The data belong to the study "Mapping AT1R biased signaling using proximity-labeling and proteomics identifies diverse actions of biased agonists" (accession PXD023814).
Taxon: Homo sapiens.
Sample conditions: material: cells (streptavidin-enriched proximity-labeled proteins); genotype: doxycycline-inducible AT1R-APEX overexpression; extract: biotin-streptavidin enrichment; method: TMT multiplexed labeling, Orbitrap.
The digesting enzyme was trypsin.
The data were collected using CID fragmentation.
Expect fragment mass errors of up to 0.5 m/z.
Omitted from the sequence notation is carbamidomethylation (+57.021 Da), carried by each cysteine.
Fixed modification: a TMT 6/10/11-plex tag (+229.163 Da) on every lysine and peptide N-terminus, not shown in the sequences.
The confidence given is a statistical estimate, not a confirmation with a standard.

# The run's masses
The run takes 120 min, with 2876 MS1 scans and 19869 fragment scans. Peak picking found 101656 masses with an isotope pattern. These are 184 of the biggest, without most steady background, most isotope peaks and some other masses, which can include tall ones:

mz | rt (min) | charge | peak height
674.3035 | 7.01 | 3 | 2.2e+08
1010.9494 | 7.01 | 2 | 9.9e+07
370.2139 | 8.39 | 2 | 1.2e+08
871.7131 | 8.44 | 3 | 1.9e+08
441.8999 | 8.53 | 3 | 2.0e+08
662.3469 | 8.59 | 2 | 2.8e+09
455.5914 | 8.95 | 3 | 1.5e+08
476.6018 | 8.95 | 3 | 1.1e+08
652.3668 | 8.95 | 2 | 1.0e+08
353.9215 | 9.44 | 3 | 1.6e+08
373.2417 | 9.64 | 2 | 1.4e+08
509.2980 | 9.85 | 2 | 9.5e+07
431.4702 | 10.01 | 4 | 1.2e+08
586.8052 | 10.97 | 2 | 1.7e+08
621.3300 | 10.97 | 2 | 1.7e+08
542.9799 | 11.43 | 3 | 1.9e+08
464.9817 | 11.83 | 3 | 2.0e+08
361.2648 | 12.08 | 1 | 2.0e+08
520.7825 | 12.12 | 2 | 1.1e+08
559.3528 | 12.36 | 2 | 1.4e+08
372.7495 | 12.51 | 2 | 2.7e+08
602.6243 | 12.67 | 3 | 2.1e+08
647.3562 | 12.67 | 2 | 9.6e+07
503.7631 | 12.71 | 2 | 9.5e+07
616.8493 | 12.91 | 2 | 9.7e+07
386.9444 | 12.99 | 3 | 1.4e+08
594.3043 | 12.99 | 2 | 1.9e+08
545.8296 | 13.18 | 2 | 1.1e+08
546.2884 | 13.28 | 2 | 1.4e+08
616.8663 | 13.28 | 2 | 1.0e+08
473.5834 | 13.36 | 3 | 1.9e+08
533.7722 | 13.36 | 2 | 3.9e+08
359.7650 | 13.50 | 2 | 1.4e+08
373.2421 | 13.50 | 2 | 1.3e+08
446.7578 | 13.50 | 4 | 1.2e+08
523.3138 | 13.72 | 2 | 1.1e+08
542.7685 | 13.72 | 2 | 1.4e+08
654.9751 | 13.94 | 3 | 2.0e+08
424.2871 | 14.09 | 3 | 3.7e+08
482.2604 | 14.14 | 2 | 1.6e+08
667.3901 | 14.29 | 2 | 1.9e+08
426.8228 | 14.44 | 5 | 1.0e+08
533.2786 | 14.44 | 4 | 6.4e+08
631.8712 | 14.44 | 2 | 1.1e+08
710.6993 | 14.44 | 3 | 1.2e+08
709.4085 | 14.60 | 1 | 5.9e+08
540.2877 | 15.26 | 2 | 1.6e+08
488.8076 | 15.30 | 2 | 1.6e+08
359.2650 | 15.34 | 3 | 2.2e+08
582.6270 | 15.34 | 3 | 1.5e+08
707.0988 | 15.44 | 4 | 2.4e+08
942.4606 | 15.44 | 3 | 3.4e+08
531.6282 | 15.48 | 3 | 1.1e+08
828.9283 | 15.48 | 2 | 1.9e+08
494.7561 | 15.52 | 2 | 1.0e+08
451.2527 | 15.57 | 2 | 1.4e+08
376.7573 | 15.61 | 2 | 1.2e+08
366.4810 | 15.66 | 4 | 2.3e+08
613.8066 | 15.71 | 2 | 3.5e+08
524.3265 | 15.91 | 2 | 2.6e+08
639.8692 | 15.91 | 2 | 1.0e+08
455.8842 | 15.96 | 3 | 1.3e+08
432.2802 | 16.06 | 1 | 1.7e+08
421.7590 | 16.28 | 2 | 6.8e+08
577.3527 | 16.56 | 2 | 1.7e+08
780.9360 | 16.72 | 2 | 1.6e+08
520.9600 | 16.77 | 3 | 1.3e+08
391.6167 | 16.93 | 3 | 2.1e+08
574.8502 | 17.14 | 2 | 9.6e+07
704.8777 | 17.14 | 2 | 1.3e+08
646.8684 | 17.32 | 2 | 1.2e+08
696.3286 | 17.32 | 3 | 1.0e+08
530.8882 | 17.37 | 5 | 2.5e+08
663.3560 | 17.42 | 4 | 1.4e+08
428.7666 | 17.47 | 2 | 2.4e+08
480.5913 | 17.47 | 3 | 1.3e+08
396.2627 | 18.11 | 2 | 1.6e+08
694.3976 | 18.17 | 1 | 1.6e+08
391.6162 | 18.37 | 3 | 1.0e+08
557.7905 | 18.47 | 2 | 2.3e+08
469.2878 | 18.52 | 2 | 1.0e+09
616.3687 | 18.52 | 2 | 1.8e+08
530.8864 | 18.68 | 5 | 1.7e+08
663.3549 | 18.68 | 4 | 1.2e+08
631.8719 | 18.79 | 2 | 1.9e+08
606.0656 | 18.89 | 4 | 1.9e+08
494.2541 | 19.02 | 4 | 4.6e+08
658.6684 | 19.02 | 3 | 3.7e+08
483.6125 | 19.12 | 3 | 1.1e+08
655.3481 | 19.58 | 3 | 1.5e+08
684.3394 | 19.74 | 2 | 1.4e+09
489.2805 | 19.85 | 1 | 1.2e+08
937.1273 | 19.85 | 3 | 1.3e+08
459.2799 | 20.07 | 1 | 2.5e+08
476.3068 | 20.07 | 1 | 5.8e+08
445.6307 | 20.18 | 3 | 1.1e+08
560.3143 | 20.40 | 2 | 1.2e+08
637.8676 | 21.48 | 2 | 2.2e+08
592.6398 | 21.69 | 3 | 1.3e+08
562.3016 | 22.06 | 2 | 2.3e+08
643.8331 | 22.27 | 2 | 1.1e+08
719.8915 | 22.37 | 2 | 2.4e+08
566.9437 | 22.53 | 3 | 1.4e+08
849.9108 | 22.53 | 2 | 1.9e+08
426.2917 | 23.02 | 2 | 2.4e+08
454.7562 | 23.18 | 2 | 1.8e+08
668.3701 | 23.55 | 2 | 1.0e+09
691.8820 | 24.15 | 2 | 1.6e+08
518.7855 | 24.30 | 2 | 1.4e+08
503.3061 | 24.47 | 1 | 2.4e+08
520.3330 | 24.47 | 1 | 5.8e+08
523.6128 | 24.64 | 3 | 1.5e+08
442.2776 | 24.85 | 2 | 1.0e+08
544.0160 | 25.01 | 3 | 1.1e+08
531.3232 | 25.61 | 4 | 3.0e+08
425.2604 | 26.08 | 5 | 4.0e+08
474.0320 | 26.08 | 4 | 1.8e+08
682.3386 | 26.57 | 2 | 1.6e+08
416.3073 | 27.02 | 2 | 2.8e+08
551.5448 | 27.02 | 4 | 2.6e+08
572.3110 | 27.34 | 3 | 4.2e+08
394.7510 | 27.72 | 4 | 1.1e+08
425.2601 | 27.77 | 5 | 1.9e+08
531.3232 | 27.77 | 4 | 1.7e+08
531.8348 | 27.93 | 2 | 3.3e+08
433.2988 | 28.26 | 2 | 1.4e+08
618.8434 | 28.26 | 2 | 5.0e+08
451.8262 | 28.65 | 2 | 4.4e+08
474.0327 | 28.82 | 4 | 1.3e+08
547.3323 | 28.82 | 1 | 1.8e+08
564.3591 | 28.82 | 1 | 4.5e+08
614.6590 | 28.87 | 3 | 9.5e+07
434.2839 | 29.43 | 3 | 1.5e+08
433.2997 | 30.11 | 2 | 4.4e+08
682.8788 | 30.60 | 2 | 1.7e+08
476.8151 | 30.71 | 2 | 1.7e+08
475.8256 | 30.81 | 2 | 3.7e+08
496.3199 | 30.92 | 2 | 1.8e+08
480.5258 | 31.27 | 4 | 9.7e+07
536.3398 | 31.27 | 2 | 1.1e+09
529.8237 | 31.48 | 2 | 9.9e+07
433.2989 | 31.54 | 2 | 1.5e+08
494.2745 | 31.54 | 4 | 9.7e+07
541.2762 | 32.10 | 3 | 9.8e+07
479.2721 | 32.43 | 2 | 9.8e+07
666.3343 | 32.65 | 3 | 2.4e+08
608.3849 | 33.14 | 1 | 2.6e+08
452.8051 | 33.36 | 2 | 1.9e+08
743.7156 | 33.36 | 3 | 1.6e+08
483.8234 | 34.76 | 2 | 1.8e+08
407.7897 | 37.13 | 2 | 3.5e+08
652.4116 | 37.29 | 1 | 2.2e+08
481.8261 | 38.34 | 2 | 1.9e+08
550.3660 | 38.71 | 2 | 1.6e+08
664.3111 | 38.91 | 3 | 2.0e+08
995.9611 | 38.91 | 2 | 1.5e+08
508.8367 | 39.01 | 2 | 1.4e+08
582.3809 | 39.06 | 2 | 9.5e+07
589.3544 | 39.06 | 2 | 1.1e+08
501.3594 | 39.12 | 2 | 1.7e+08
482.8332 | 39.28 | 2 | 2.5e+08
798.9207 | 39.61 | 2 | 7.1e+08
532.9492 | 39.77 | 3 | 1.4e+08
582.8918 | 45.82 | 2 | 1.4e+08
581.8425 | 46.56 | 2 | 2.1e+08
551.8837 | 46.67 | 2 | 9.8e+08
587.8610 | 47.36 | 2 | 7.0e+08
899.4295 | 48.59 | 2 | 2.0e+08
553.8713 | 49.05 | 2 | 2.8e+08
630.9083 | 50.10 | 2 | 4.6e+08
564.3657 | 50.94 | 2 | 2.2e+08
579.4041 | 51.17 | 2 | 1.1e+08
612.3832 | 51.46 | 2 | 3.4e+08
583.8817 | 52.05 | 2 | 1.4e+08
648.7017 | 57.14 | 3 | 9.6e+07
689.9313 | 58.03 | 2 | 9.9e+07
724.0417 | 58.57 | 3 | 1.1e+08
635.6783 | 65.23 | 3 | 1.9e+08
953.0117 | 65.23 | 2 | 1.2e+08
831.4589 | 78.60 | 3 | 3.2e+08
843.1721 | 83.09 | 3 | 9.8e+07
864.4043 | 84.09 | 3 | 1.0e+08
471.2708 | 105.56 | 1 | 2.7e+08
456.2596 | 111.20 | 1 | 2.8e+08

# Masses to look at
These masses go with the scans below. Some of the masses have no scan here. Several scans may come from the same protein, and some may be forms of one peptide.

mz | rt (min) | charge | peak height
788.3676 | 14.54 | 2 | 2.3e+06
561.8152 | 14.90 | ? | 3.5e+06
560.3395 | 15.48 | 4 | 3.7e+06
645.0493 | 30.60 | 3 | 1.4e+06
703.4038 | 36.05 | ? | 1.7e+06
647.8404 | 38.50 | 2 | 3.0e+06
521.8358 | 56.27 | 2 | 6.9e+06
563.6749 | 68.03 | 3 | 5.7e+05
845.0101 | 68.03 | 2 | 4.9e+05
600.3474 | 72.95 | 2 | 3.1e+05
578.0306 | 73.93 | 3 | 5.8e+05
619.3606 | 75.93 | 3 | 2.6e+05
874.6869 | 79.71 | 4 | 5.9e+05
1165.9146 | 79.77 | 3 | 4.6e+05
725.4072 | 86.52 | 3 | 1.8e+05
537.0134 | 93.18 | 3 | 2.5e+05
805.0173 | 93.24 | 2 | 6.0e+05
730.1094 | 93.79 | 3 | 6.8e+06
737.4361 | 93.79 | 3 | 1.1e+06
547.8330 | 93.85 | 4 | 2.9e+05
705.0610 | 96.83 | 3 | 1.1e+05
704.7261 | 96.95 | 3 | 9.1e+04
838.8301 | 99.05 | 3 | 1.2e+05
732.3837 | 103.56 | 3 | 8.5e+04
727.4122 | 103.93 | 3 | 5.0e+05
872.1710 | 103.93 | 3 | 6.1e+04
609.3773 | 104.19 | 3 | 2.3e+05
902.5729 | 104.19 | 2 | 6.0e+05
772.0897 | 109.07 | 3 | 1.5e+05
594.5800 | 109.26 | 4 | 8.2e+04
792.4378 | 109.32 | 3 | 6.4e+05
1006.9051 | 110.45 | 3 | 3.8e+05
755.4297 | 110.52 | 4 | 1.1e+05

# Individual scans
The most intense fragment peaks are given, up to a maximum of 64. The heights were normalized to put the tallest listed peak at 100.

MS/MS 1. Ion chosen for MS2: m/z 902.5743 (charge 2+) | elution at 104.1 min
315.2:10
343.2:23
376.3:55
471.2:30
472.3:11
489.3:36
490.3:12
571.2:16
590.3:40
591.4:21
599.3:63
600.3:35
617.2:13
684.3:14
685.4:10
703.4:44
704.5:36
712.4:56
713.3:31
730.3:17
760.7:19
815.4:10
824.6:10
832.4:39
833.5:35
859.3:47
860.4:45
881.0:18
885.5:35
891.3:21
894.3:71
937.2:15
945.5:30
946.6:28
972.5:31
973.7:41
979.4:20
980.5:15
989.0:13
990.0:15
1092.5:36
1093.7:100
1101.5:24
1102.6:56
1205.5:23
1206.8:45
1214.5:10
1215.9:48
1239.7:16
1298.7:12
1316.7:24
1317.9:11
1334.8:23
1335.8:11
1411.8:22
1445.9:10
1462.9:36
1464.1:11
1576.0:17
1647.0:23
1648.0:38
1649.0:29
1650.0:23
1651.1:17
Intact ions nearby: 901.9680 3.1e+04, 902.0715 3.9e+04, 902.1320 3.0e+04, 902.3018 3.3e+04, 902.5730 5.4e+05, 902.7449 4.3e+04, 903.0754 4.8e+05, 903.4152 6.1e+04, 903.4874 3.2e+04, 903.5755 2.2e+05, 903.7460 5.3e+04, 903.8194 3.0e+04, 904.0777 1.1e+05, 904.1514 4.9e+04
Proposed sequence: LQQIFIELTLK (prob. 50%); or LQQLFIELTLK (prob. 50%)
Leucine and isoleucine cannot be told apart here.
Peak labels under the best match: precursor-NH3^2 894.3; b3 599.3; b4 712.4; y1 376.3; b5 859.3; y4 703.4; y3 590.3; y5 832.4; y7 1092.5; y2 489.3; b6 972.5; b4 13C 713.3; y6 945.5; b2 471.2; b7 1101.5; y9-NH3 1316.7; b1 343.2; b10-NH3 1411.8; a3 571.2; a4 684.3; b9-NH3 1298.7; y2 13C 490.3; y9-NH3 13C 1317.9; b2 13C 472.3; y5-NH3 815.4; b8 1214.5; a1 315.2

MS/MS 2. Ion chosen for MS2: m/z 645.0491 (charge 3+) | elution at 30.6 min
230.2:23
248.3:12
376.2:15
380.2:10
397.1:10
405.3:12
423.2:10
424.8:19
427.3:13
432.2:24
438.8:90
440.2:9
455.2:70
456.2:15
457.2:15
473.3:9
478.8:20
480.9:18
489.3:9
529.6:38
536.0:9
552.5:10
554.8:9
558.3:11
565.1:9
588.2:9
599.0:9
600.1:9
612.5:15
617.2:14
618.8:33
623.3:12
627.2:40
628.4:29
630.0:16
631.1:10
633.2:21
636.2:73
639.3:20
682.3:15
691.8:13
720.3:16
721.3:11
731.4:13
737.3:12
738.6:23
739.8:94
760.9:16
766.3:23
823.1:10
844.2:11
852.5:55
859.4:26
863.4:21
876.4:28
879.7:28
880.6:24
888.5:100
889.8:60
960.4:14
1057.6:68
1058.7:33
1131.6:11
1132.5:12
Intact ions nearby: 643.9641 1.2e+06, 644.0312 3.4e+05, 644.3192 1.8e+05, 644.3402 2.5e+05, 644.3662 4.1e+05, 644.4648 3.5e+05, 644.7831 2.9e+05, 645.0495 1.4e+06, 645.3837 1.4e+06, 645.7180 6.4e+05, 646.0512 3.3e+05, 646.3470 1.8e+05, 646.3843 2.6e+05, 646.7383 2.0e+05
Proposed sequence: PQPPARPPPPVLPANR (prob. 99%)
Peak labels: y14^2 739.8; b6^2 438.8; b2 455.2; y10 1057.6; y10^2 529.6; y10 13C 1058.7; b6 876.4; y8^2 432.2; y7 766.3; y8 863.4; precursor-H2O^3 639.3; y9^2 480.9; b5 720.3; y4 457.2; b2 13C 456.2; y9 960.4; a2 427.3; y13^2 691.8; b14^2 823.1; y4-NH3 440.2; b8^2 536.0

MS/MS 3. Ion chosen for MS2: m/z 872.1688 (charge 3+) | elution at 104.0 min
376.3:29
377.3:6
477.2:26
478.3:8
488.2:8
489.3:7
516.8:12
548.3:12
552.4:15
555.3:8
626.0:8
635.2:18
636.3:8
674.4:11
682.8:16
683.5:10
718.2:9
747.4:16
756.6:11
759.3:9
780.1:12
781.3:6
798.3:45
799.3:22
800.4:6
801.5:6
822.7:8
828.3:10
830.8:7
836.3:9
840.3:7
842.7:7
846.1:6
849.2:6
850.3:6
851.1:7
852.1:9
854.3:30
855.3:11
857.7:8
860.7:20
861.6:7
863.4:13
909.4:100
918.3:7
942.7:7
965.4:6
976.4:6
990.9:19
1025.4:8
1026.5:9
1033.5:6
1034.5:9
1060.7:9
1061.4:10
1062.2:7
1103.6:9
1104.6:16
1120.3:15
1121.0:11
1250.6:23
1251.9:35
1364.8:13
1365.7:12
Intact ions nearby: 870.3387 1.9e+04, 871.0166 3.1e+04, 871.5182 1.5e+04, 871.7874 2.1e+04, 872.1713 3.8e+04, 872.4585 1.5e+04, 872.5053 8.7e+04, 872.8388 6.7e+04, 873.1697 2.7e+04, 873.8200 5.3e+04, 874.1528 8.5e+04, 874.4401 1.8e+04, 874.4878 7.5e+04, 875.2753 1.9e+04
Proposed sequence: VLLYSLGGAFPIENIYSATK (prob. 99%)
Peak labels: b15^2 909.4; y5 798.3; y1 376.3; y2 477.2; b10 or y9-NH3 1250.6; y5 13C 799.3; b16^2 990.9; y4 635.2; y10^2 682.8; b19^2 1120.3; b9^2 552.4; y10 1364.8; y10 13C 1365.7; y3 548.3; y11^2 756.6; b17^2 1034.5; b9 1103.6; b18-H2O^2 1060.7; b4 718.2; y2 13C 478.3; y4 13C 636.3; b10^2 626.0; b3 555.3; b6 918.3; y1 13C 377.3

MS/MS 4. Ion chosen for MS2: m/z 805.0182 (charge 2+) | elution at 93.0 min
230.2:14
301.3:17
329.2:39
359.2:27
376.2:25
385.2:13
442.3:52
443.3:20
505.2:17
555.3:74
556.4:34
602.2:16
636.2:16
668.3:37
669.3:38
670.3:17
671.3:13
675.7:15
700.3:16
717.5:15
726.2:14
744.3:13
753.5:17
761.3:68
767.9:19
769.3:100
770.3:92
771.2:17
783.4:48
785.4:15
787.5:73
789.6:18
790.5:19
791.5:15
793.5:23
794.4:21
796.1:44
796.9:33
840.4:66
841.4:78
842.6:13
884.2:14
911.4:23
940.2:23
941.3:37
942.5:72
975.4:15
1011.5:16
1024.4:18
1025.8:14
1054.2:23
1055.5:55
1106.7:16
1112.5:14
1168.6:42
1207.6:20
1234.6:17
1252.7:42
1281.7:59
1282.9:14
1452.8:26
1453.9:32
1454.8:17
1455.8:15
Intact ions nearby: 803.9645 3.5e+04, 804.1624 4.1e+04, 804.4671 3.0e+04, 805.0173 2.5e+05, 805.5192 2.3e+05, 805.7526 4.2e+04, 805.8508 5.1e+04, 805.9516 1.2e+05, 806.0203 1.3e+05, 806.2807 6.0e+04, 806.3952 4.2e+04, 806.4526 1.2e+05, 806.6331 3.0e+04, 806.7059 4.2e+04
Proposed sequence: VLLLGDVATLPLR (prob. 99%)
Peak labels: y7 769.3; b3 555.3; b6 840.4; b2 442.3; precursor-H2O^2 796.1; b1 329.2; y9 941.3; b4 668.3; b3 13C 556.4; b2 13C 443.3; a1 301.3; y8 884.2; y3 385.2

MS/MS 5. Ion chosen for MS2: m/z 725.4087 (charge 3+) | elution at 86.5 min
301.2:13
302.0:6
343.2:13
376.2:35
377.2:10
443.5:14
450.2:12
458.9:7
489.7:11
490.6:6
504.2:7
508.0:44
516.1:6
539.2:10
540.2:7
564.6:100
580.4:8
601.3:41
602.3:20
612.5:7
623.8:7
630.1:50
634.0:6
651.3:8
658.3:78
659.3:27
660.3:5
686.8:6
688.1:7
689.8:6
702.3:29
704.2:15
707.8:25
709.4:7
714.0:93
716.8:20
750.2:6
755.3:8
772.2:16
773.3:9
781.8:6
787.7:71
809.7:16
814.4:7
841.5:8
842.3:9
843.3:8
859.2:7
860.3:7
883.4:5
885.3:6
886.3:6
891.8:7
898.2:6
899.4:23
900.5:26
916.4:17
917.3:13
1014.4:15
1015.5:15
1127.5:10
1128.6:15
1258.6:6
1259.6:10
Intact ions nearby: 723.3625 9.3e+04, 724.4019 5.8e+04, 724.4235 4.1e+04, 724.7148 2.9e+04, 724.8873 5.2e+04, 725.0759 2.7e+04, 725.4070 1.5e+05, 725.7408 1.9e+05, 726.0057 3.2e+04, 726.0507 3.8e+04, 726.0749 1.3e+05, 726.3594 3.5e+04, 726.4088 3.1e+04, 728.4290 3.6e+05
Proposed sequence: LPLGGFAELMGSNGPQK (prob. 99%)
Peak labels: b9^2 564.6; y4 658.3; b14^2 787.7; b10^2 630.1; b8^2 508.0; y3 601.3; y1 376.2; b12^2 702.3; y4 13C 659.3; b16^2 900.5; y7-NH3 899.4; y3 13C 602.3; y7 or y16^2 916.4; b8 1014.4; b1 343.2; y3^2 301.2; b9 1127.5; y1 13C 377.2; y6-NH3 842.3; y5-NH3 755.3; y2 504.2; b6 814.4; b10 1258.6

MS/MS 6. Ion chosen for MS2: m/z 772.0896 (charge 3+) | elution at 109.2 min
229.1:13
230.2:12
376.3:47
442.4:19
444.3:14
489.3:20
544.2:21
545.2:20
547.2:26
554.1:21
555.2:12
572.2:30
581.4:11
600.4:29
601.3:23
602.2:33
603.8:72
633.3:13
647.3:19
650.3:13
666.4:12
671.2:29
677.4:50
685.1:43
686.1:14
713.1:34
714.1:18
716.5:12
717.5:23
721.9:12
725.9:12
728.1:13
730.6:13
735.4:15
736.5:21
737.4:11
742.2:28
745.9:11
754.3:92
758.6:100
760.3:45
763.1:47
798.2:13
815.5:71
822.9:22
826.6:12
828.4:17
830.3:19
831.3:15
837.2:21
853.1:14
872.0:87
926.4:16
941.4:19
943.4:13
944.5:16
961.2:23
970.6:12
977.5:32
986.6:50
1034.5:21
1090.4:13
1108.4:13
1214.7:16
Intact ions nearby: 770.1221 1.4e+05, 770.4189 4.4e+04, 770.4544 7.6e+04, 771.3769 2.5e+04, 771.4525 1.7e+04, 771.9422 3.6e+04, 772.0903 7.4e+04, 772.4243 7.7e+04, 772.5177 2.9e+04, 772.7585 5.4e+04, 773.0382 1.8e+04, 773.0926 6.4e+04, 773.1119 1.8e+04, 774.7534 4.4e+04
Proposed sequence: TLETYQQLFYLLQTNPL (prob. 90%)
Peak labels: b10^2 758.6; b12^2 872.0; b8^2 603.8; b11^2 815.5; b14^2 986.6; b9^2 677.4; y6 685.1; b14-H2O^2 977.5; y5 572.2; y8 961.2; y5-H2O 554.1; b5 837.2; b15-H2O^2 1034.5; y6 13C 686.1; y2 229.1; y9 1108.4; y7 798.2

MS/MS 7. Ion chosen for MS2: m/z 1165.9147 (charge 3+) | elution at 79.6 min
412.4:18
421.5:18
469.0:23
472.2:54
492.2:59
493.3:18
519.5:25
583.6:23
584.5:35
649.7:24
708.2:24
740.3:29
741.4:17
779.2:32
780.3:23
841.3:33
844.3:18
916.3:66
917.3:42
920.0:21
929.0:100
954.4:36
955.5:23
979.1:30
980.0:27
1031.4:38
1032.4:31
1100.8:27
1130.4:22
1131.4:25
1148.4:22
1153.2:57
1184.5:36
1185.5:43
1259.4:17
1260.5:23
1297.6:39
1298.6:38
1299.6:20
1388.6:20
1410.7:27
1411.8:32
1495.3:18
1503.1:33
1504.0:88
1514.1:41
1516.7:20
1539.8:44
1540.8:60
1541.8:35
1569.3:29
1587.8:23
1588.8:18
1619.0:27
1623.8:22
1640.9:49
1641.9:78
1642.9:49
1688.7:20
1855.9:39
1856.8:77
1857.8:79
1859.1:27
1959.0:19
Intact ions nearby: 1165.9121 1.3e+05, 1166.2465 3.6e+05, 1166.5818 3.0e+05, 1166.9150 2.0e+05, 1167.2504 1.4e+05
Proposed sequence: NQPGNTLTEILETPATAQQEVDHATDMVSR (prob. 99%)
Peak labels: y8 916.3; y4 492.2; b2 472.2; b13 1640.9; b12 1539.8; y8 13C 917.3; y17 1855.9; b10 1297.6; b10 13C 1298.6; y9 1031.4; b9 1184.5; b7 954.4; b26^2 1503.1; b6 841.3; y7 779.2; y9 13C 1032.4; y18^2 979.1; b5 740.3; b11 1410.7; y6 708.2; y10 1130.4; b13-NH3 1623.8; y15^2 844.3; y4 13C 493.3; b5 13C 741.4; y11 1259.4

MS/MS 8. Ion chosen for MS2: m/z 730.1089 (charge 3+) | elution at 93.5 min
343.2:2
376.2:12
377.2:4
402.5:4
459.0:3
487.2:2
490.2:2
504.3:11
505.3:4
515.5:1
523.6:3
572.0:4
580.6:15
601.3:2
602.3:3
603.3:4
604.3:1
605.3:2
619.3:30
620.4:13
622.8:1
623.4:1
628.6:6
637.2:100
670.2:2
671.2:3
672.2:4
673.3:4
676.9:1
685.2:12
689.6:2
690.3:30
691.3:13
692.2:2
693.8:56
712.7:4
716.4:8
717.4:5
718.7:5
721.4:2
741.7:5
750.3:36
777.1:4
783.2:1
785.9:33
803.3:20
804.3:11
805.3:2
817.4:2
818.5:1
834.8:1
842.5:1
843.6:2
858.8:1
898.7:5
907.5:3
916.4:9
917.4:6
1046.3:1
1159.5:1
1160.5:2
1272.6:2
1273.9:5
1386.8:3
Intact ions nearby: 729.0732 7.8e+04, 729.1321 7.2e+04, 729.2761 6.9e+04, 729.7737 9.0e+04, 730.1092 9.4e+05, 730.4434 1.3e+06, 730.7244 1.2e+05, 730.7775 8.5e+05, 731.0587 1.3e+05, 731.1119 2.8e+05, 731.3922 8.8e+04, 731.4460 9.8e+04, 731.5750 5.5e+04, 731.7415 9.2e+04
Proposed sequence: IFLLTNNNLLLADQK (prob. 99%)
Peak labels: b9^2 637.2; b10^2 693.8; b11^2 750.3; b12^2 785.9; y3 619.3; y4 690.3; y5 803.3; b8^2 580.6; y4 13C 691.3; y3 13C 620.4; y1 376.2; y5 13C 804.3; y2 504.3; y6 916.4; b4 716.4; y6 13C 917.4; y4-H2O 672.2; y1 13C 377.2; y2 13C 505.3; b3 603.3; y3-NH3 602.3; y2-NH3 487.2; y3-H2O 601.3; b9 1272.6; b2 490.2; b5 817.4; b1 343.2; b5 13C 818.5; b3 13C 604.3

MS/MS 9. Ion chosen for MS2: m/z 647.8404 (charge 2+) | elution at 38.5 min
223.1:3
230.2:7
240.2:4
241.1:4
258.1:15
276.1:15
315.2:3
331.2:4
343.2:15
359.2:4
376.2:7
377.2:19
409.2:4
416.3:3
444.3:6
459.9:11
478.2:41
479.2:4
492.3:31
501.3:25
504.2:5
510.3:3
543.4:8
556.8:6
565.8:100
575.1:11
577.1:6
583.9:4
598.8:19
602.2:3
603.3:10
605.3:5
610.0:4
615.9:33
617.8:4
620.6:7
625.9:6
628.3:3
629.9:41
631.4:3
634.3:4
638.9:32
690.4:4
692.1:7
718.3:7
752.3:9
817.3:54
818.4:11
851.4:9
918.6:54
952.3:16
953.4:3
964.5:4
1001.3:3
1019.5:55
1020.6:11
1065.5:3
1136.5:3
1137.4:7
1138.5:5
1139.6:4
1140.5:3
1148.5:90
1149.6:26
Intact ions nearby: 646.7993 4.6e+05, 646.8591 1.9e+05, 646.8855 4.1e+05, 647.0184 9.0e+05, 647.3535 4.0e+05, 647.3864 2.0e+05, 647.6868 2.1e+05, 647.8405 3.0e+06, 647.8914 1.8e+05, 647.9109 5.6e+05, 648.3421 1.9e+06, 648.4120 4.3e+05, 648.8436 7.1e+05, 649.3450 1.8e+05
Proposed sequence: LPYDVTTEQ (prob. 99%)
Peak labels: b8 1148.5; b7 1019.5; b6 918.6; b5 817.3; y4 478.2; precursor-H2O^2 638.9; b8 13C 1149.6; y3 377.2; y8 952.3; b1 343.2; y2 276.1; y2-H2O 258.1; b5 13C 818.4; b7 13C 1020.6; b3 603.3; b4 718.3; y5 577.1; y4 13C 479.2; y3-H2O 359.2; a4 690.4; y8 13C 953.4; a1 315.2

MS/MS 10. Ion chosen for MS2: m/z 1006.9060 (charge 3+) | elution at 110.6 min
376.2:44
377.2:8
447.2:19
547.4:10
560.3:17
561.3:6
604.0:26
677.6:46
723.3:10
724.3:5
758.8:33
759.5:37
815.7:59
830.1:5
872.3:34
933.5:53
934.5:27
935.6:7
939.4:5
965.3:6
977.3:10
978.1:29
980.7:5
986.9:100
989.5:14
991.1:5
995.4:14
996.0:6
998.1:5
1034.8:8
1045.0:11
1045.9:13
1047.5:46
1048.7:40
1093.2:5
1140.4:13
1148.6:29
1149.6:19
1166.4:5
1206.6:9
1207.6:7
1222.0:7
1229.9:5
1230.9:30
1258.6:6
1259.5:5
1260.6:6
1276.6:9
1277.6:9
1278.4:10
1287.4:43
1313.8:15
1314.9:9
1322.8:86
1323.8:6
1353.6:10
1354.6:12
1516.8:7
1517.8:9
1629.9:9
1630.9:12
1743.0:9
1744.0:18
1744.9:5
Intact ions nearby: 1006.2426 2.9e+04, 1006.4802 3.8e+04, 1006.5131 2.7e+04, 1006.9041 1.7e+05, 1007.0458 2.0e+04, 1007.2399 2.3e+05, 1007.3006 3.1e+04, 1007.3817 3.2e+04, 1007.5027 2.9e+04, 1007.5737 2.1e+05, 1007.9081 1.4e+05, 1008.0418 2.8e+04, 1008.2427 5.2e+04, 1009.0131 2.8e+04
Against scan 6, this peptide measures about 704.45 Da heavier. Recurring here: scan 6's b8^2, b10^2, b11^2, b12^2 and b14^2. Shifted by that mass: that scan's y2 to 933.5 (y6 here), y5 to 1276.6 (y9 here).
Proposed sequence: TLETYQQLFYLLQTNPLYLAK (prob. 99%)
Peak labels: b14^2 986.9; b11^2 815.7; y6 933.5; y7 1047.5; y1 376.2; b12^2 872.3; b10^2 758.8; y8 1148.6; y6 13C 934.5; b8^2 604.0; y8 13C 1149.6; y2 447.2; y3 560.3; y4 723.3; b9 1353.6; b7^2 547.4; b12 1743.0; y9 1276.6; b11 1629.9; b8 1206.6; y9 13C 1277.6; y1 13C 377.2; b10 1516.8; b8 13C 1207.6; y3 13C 561.3; y9-H2O 1258.6; b6 965.3; y4 13C 724.3; y9-H2O 13C 1259.5

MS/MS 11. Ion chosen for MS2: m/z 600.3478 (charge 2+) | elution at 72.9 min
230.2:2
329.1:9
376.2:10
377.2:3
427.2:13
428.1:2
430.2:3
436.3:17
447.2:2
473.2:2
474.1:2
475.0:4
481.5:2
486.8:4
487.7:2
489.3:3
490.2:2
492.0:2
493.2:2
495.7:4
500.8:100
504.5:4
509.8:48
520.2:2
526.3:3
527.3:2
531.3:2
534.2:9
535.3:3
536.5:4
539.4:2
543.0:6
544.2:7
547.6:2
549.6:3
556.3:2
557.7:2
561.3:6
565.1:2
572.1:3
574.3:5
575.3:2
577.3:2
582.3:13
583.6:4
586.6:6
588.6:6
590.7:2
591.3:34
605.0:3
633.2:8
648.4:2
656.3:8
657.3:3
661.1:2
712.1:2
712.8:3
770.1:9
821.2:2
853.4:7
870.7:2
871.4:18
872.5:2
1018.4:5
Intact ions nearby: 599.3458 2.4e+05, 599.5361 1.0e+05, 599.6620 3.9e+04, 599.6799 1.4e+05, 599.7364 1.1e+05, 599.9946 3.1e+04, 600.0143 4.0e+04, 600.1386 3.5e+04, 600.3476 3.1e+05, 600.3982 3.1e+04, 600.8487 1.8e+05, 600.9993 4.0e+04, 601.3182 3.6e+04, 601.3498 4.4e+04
Proposed sequence: SLIINTFY (prob. 99%)
Peak labels: precursor-H2O^2 591.3; b6 871.4; y2 329.1; y6 770.1; b4 656.3; y4 544.2; b6-H2O 853.4; b7 1018.4; b6 13C 872.5

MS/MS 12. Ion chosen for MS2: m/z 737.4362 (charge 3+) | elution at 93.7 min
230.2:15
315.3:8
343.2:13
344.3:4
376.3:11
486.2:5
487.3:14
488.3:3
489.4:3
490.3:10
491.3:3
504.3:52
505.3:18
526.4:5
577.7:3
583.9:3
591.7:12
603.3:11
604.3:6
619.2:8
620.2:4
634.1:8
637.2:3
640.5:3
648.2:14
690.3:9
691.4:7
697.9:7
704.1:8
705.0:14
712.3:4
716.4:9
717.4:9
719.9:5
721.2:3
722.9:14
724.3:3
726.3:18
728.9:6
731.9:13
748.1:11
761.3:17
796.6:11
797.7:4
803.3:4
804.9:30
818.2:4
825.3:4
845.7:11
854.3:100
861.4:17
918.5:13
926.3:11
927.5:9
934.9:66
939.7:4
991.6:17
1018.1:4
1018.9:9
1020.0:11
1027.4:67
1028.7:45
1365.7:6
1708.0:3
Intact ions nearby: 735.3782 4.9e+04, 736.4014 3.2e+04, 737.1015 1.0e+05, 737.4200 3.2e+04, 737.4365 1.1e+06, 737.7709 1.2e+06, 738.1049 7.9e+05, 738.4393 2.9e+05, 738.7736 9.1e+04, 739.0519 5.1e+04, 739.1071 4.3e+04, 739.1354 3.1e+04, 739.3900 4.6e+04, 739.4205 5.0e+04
Compared with scan 8, the neutral mass is about 21.98 Da heavier. Recurring here: that scan's b1, b2, b3, b4, y1 and y2. Moved by the same mass: scan 8's y4 to 712.3, y5 to 825.3.
Proposed sequence: IFLLTNNNLLLADQK and a sodium ion in place of a proton (+21.982 Da), position not fixed by the fragments (prob. 80%); or LMENILLYKEEK (prob. 10%)
The fragments do not clearly separate these candidates.
Peak labels under the best match: b13^2 854.3; y14^2 934.9; y2 504.3; y12^2 804.9; y2 13C 505.3; y13^2 861.4; y2-NH3 487.3; b1 343.2; y1 376.3; b3 603.3; y11^2 748.1; b2 490.3; b4 716.4; a1 315.3; y2-H2O 486.2; y7^2 526.4; y5 825.3; y4 712.3; b2 13C 491.3; y2-NH3 13C 488.3; y9^2 640.5

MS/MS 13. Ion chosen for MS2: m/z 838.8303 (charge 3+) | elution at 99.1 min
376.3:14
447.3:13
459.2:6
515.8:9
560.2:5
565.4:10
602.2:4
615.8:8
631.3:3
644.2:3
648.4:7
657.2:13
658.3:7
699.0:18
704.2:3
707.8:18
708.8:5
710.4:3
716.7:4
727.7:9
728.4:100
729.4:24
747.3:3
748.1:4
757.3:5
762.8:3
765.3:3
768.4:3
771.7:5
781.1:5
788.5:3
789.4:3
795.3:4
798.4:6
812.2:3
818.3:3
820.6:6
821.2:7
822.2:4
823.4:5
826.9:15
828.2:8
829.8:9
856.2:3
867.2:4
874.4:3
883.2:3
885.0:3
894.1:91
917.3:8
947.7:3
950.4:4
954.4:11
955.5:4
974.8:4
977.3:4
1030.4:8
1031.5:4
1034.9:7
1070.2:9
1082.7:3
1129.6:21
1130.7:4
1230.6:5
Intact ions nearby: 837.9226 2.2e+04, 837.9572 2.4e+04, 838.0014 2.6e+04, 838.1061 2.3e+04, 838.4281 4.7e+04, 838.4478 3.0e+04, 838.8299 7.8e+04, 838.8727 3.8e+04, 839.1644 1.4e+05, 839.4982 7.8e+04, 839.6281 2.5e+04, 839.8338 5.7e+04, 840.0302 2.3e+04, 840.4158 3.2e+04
Proposed sequence: SNCINVLVTTTQLIPALAK (prob. 99%)
Peak labels: y5 728.4; b14^2 894.1; y5 13C 729.4; b8 1129.6; b11-H2O^2 707.8; y1 376.3; y2 447.3; b10-H2O^2 657.2; y7 954.4; b8^2 565.4; b18^2 1070.2; b7^2 515.8; b9^2 615.8; b6 917.3; b7 1030.4; y6-H2O 823.4; b9 1230.6; y3 560.2; b7 13C 1031.5; y7 13C 955.5; b8 13C 1130.7; y8 1082.7; y4 631.3; b4 704.2; b5 818.3; y5-H2O 710.4

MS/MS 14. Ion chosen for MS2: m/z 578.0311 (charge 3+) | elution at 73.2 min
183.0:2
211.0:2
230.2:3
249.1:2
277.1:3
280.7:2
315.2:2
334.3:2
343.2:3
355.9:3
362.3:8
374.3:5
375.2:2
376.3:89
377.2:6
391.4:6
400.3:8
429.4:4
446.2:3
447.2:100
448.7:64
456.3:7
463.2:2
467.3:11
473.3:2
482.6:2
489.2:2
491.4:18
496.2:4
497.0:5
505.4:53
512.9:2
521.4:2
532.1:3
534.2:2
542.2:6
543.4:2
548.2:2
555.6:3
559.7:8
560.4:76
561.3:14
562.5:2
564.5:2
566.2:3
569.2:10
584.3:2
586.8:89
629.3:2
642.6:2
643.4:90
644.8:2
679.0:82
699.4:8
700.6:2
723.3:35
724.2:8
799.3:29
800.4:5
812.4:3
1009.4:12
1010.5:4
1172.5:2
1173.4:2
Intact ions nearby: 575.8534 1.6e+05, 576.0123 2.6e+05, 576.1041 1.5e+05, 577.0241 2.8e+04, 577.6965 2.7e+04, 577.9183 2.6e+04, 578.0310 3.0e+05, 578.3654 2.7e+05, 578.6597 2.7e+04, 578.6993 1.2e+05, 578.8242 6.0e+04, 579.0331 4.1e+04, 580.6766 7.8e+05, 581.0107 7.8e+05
Compared with scan 10, this peptide measures about 1286.62 Da lighter. Shared peaks include scan 10's y1, y2, y3 and y4. Shifted by that mass: scan 10's b11 to 343.2 (b1 here), b12 to 456.3 (b2 here).
Proposed sequence: LLQTNPLYLAK (prob. 99%)
Peak labels: y2 447.2; b9^2 643.4; y1 376.3; b8^2 586.8; b10^2 679.0; y3 560.4; b6^2 448.7; b7^2 505.4; y4 723.3; b5 799.3; y3 13C 561.3; b7 1009.4; y6^2 467.3; b5^2 400.3; y4^2 362.3; y4 13C 724.2; b2 456.3; y1 13C 377.2; b5 13C 800.4; b7-H2O^2 496.2; b7 13C 1010.5; b1 343.2; b8 1172.5; b3 584.3

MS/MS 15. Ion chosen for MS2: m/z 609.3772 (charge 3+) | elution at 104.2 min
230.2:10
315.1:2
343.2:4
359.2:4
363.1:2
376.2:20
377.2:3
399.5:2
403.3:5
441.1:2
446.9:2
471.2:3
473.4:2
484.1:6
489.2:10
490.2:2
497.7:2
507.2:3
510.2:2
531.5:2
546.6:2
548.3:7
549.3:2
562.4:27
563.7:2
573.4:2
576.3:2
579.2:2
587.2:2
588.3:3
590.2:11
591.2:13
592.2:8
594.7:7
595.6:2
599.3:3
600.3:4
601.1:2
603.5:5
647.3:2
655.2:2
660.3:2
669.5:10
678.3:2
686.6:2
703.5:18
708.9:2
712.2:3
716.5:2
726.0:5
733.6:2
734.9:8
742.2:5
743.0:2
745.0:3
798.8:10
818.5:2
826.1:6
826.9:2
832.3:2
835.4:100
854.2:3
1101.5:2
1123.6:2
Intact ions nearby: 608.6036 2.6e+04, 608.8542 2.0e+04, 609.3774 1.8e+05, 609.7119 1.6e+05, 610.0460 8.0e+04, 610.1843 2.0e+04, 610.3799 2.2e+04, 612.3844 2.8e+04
Proposed sequence: LQQIFIELTLK, carrying a sodium ion in place of a proton (+21.982 Da) at an undetermined site (prob. 60%); or LQQLFIELTLK plus a sodium ion in place of a proton (+21.982 Da), site not determined (prob. 25%)
Leucine and isoleucine cannot be told apart here.
Peak labels under the best match: b7^2 562.4; y1 376.2; y4 703.5; y3 590.2; y2 489.2; b9^2 or y9-H2O^2 669.5; b10^2 726.0; y1-NH3 359.2; b1 343.2; b3 599.3; y1 13C 377.2; b2 471.2; b9-H2O^2 660.3; y2 13C 490.2; b7 1123.6; a1 315.1

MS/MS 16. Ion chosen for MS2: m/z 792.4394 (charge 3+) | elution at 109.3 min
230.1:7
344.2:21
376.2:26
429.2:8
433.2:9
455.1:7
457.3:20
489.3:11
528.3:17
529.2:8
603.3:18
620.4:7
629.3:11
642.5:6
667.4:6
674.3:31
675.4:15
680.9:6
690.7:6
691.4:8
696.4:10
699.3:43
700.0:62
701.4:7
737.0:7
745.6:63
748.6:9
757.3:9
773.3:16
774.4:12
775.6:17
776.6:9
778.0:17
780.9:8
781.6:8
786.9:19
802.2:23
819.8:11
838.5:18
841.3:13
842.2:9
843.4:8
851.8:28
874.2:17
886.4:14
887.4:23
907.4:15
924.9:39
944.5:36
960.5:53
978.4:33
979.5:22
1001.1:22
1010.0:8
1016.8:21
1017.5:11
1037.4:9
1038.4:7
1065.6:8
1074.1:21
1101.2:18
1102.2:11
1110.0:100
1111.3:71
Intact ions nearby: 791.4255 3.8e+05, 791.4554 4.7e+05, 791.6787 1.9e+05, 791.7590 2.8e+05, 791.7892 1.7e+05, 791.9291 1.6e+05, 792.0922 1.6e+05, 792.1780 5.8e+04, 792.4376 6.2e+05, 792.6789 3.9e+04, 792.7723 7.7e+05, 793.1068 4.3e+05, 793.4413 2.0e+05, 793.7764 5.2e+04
Proposed sequence: NLATAYDNFVELVANLK + a sodium ion in place of a proton (+21.982 Da) (site open) (prob. 90%)
Peak labels: b11^2 745.6; y15^2 or b7-H2O 960.5; y10^2 699.3; y14^2 924.9; b15^2 944.5; b7 978.4; y4 674.3; y1 376.2; b12^2 802.2; b14^2 887.4; b7 13C 979.5; y16^2 1016.8; b1 344.2; b2 457.3; y3 603.3; y12^2 838.5; y13^2 874.2; b3 528.3; y4 13C 675.4; y6 886.4; y2 489.3; b4 629.3; y7 1037.4; y11^2 757.3; a2 429.2; b3 13C 529.2; y7 13C 1038.4; b9^2 620.4; y9^2 642.5

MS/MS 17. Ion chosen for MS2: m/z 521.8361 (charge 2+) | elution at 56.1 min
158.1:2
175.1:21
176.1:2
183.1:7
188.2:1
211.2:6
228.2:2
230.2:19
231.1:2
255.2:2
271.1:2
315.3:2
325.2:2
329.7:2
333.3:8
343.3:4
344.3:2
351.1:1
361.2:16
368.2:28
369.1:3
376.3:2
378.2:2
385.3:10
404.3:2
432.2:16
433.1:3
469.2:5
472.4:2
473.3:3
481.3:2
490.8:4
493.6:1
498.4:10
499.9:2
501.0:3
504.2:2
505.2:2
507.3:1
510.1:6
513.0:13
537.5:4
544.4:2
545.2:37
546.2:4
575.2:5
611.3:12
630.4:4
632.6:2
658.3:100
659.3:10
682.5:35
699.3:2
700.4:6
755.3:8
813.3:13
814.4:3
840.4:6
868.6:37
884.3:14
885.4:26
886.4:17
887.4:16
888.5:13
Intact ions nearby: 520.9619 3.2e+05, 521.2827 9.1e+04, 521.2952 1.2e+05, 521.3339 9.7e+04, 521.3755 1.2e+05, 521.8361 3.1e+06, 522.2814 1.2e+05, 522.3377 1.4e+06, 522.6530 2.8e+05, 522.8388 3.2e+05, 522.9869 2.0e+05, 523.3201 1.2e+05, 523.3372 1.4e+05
Proposed sequence: MALLPIR (prob. 99%)
Peak labels: b4 658.3; b6 868.6; b3 545.2; y6 682.5; y3-NH3 368.2; y1 175.1; b2 432.2; b1 361.2; precursor-H2O^2 513.0; y5 611.3; y3 385.3; y4 498.4; b4 13C 659.3; b5 755.3; a1 333.3; a4 630.4; b3 13C 546.2; y3-NH3 13C 369.1; b2 13C 433.1; a2 404.3; y4-NH3 481.3; y1-NH3 158.1; y2-NH3 271.1

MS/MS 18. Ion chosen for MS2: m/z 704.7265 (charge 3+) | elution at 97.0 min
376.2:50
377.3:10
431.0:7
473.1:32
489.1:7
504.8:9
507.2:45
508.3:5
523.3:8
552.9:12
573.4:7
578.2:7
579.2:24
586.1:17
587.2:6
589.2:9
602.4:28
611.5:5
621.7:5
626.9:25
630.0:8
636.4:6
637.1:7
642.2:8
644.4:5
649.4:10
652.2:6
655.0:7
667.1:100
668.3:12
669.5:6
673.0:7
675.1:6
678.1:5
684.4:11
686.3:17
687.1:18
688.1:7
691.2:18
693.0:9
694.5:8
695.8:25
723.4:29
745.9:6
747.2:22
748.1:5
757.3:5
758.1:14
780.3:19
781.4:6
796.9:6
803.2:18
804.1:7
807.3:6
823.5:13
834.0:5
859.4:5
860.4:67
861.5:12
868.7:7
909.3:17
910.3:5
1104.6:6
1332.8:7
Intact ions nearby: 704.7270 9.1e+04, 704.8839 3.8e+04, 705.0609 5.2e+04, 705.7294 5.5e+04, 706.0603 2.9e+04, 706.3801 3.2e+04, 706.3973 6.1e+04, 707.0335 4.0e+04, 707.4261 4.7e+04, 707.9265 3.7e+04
Proposed sequence: SPIGYLPFVEICMK (prob. 99%)
Peak labels: y3 or b10^2 667.1; b6 860.4; y1 376.2; y2 507.2; b11^2 723.4; b9^2 602.4; y8^2 626.9; b5 747.2; y4 780.3; b12^2 803.2; y5 909.3; b8^2 552.9; b6 13C 861.5; y1 13C 377.3; y6^2 504.8; b13^2 868.7; b10 1332.8; y2-H2O 489.1; y7^2 578.2; b8 1104.6; y4 13C 781.4; y5 13C 910.3; b5 13C 748.1; y2 13C 508.3

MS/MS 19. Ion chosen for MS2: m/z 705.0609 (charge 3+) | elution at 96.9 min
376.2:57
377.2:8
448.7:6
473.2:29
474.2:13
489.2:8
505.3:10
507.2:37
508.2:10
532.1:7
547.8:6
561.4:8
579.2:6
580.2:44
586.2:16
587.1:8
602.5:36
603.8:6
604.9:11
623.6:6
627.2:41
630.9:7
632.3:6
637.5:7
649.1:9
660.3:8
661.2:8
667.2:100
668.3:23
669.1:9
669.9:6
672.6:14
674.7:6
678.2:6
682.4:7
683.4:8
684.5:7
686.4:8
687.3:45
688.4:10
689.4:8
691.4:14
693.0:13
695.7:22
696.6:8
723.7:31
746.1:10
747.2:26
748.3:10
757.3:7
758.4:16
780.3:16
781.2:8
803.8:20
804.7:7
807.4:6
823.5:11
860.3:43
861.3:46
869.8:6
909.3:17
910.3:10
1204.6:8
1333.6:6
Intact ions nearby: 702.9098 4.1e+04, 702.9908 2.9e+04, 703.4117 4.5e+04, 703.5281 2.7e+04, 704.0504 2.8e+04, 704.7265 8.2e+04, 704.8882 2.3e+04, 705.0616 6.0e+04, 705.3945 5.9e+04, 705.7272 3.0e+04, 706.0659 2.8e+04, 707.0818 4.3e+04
Proposed sequence: SPIGYLPFVEICMK isolated at M+1 (prob. 99%)
Peak labels: y3 667.2; y1 376.2; b6 860.3; y8^2 627.2; y2 507.2; b9^2 602.5; b11^2 723.7; b5 747.2; y3 13C 668.3; b12^2 803.8; y5 909.3; y4 780.3; y2 13C 508.2; y5 13C 910.3; b5 13C 748.3; y3-H2O 649.1; y2-H2O 489.2; y4 13C 781.2; y9^2 683.4; y1 13C 377.2

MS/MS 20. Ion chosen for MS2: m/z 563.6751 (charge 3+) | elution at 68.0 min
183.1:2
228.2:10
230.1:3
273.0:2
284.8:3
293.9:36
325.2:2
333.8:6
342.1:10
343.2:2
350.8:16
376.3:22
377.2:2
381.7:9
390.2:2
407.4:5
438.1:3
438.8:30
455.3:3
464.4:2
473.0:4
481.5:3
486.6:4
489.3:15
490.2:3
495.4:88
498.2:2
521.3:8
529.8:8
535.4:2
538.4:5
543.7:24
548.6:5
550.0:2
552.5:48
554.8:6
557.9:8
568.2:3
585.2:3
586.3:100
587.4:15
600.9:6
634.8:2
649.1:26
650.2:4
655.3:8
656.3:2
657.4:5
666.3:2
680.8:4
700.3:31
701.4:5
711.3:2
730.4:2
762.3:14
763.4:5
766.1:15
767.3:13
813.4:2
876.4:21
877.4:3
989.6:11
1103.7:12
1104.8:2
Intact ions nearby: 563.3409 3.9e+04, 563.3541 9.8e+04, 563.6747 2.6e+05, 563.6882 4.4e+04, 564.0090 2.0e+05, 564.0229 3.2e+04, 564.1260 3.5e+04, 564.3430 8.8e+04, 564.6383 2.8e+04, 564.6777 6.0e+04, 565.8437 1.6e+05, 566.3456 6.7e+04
Proposed sequence: SGFQINLNPLK (prob. 99%)
Peak labels: y3 586.3; b7^2 495.4; b8^2 552.5; y3^2 293.9; y4 700.3; b6^2 438.8; b4 649.1; b8-H2O^2 or b8-NH3^2 543.7; y1 376.3; b6 876.4; y4^2 350.8; y3 13C 587.4; y2 489.3; b5 762.3; b8 1103.7; b7 989.6; b5^2 381.7; b3 or y7^2 521.3; precursor-H2O^3 557.9; b9^2 600.9; y4 13C 701.4; y5^2 407.4; b10^2 657.4; b5 13C 763.4; b4 13C 650.2; b6 13C 877.4; y3-H2O 568.2; y2 13C 490.2; y1 13C 377.2; y6^2 464.4; y5 813.4; b8 13C 1104.8

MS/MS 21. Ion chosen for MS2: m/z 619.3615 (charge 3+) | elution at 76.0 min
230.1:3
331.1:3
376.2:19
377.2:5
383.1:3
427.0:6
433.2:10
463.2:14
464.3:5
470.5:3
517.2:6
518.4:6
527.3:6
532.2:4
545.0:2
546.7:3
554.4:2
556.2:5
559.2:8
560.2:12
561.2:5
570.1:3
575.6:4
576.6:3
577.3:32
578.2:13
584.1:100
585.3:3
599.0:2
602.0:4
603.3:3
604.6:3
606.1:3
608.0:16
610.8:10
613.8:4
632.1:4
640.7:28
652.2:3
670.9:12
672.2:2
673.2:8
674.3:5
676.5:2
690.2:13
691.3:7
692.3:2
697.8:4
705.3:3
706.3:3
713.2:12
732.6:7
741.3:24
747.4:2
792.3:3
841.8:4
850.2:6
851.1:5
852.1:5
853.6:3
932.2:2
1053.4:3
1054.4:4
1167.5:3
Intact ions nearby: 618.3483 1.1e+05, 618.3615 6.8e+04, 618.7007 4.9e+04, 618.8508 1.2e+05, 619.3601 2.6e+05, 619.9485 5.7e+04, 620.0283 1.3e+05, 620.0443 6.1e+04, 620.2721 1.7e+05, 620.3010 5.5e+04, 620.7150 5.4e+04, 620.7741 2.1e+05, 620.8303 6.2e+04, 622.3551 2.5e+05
Proposed sequence: ALYQFSNLLNSK (prob. 99%)
Peak labels: b8^2 584.1; y3 or b3 577.3; y9^2 or b9^2 640.7; b11^2 741.3; y1 376.2; y2 463.2; y4 690.2; y10-NH3^2 or y10-H2O^2 713.2; y3-NH3 560.2; y4 13C 691.3; b7^2 527.3; y2 13C 464.3; y3-NH3 13C 561.2; y1 13C 377.2; b4 705.3

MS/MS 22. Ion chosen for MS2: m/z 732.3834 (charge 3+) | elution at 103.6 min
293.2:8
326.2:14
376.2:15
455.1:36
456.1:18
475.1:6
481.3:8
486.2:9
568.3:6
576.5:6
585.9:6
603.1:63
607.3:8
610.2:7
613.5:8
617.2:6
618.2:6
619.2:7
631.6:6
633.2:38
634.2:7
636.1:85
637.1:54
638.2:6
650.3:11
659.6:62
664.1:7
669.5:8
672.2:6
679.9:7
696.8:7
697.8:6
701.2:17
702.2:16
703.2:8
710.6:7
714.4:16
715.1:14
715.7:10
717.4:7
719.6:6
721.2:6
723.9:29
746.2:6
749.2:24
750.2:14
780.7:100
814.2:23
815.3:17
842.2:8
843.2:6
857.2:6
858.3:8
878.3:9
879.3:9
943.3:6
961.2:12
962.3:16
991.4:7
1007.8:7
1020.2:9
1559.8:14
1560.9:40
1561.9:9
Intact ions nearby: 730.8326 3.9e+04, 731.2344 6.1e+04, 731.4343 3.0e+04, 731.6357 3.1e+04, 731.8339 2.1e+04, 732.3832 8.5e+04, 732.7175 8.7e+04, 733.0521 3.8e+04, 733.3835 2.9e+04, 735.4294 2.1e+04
Proposed sequence: SGVEVLFNELEIPVEEY (prob. 90%)
Peak labels: b12^2 780.7; y5 636.1; b9^2 603.1; b10^2 659.6; b3-H2O 455.1; b11^2 723.9; y6 749.2; b6 814.2; b5 701.2; y6 13C 750.2; b12 1559.8; b7 961.2; b10-H2O^2 650.3; y7 or b14^2 878.3; y8 991.4

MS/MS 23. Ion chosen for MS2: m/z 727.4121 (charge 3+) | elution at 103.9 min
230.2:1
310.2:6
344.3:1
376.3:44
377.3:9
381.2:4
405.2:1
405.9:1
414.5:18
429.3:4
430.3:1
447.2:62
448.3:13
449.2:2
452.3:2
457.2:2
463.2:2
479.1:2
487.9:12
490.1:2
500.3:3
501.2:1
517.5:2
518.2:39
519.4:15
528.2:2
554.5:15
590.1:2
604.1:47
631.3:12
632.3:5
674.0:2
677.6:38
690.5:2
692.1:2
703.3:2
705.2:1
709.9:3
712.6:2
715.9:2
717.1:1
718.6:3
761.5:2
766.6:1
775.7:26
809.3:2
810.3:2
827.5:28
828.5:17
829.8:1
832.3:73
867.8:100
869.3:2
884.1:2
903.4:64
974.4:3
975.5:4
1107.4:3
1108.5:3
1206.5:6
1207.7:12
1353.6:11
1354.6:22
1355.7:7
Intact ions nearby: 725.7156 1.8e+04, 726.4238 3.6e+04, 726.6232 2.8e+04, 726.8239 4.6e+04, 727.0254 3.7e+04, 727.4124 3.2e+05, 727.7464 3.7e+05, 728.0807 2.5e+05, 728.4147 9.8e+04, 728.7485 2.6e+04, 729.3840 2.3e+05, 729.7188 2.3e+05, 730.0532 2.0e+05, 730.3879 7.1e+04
Proposed sequence: YFYFQEVFPVLAAK (prob. 99%)
Peak labels: b12^2 867.8; b11^2 or b4-H2O 832.3; b13^2 903.4; y2 447.2; b7^2 604.1; y1 376.3; y3 518.2; b8^2 677.6; y6 827.5; b10^2 775.7; y6^2 414.5; y6 13C 828.5; b6^2 554.5; y3 13C 519.4; y2 13C 448.3; y4 631.3; y7^2 487.9; b8 1353.6; y1 13C 377.3; b7 1206.5; y4 13C 632.3; y2-H2O 429.3; y7 974.4; y3-H2O 500.3; b6 1107.4; y3-H2O 13C 501.2; y2-H2O 13C 430.3

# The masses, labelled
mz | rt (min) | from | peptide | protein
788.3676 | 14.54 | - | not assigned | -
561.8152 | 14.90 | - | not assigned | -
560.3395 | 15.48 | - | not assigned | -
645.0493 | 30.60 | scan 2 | PQPPARPPPPVLPANR | PDCD6IP
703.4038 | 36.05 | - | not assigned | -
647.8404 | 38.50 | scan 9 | LPYDVTTEQ | IQGAP2
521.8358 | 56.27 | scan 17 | MALLPIR | ARPC3
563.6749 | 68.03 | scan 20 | SGFQINLNPLK | SYPL1
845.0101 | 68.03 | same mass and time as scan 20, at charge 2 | SGFQINLNPLK | SYPL1
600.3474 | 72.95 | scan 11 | SLIINTFY | HSP90AA1 (or a close relative)
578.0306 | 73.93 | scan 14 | LLQTNPLYLAK | IQGAP2
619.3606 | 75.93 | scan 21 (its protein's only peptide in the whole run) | ALYQFSNLLNSK | PLXNB2 (rests on one peptide)
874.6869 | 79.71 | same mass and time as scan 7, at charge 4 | NQPGNTLTEILETPATAQQEVDHATDMVSR | IQGAP2
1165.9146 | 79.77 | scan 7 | NQPGNTLTEILETPATAQQEVDHATDMVSR | IQGAP2
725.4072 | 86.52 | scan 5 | LPLGGFAELMGSNGPQK | WWP1
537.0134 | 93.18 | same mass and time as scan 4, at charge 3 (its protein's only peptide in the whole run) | VLLLGDVATLPLR | ATP7B (rests on one peptide)
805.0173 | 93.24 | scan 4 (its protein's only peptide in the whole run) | VLLLGDVATLPLR | ATP7B (rests on one peptide)
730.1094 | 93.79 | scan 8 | IFLLTNNNLLLADQK | MYO1B
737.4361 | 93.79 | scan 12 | IFLLTNNNLLLADQK, carrying a sodium ion in place of a proton (+21.982 Da) at an undetermined site (uncertain) | MYO1B, if the peptide is right
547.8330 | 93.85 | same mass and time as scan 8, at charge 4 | IFLLTNNNLLLADQK | MYO1B
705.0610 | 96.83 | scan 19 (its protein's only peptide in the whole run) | SPIGYLPFVEICMK isolated at M+1 | VPS16 (rests on one peptide)
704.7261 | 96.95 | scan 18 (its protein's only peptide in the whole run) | SPIGYLPFVEICMK | VPS16 (rests on one peptide)
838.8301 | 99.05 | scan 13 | SNCINVLVTTTQLIPALAK | EYA4
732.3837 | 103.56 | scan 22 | SGVEVLFNELEIPVEEY | MYO1B
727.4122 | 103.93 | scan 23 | YFYFQEVFPVLAAK | a variant or close relative of PDCD6IP
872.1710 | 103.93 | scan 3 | VLLYSLGGAFPIENIYSATK | EYA4
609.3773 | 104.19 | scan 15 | LQQIFIELTLK + a sodium ion in place of a proton (+21.982 Da) (site open) (I or L uncertain) | MYO1B (or a close relative)
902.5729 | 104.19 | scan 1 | LQQIFIELTLK (I or L uncertain) | MYO1B (or a close relative)
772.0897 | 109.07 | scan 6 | TLETYQQLFYLLQTNPL | IQGAP2
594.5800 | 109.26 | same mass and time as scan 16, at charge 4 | NLATAYDNFVELVANLK + a sodium ion in place of a proton (+21.982 Da) (site open) | PDCD6IP
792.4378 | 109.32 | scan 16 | NLATAYDNFVELVANLK and a sodium ion in place of a proton (+21.982 Da), position not fixed by the fragments | PDCD6IP
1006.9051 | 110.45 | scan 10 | TLETYQQLFYLLQTNPLYLAK | IQGAP2
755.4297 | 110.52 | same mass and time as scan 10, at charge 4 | TLETYQQLFYLLQTNPLYLAK | IQGAP2

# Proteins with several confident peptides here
- Scans 1, 8, 15 and 22: 3 peptides of Unconventional myosin-Ib (MYO1B, O43795). These scans cover residues 411-421, 662-678 and 1007-1021 of its 1136 residues. 1 of the peptides could also come from a close relative. Scan 12 may belong here too.
- Scans 2, 16 and 23: 3 peptides of Programmed cell death 6-interacting protein (PDCD6IP, Q8WUM4) or of its close relatives.
- Scans 3 and 13: 2 peptides of Protein phosphatase EYA4 (EYA4, O95677). These scans cover residues 540-578 of its 639 residues.
- Scans 6, 7, 9, 10 and 14: 5 peptides of Ras GTPase-activating-like protein IQGAP2 (IQGAP2, Q13576). These scans cover residues 881-901, 1025-1033 and 1313-1342 of its 1575 residues.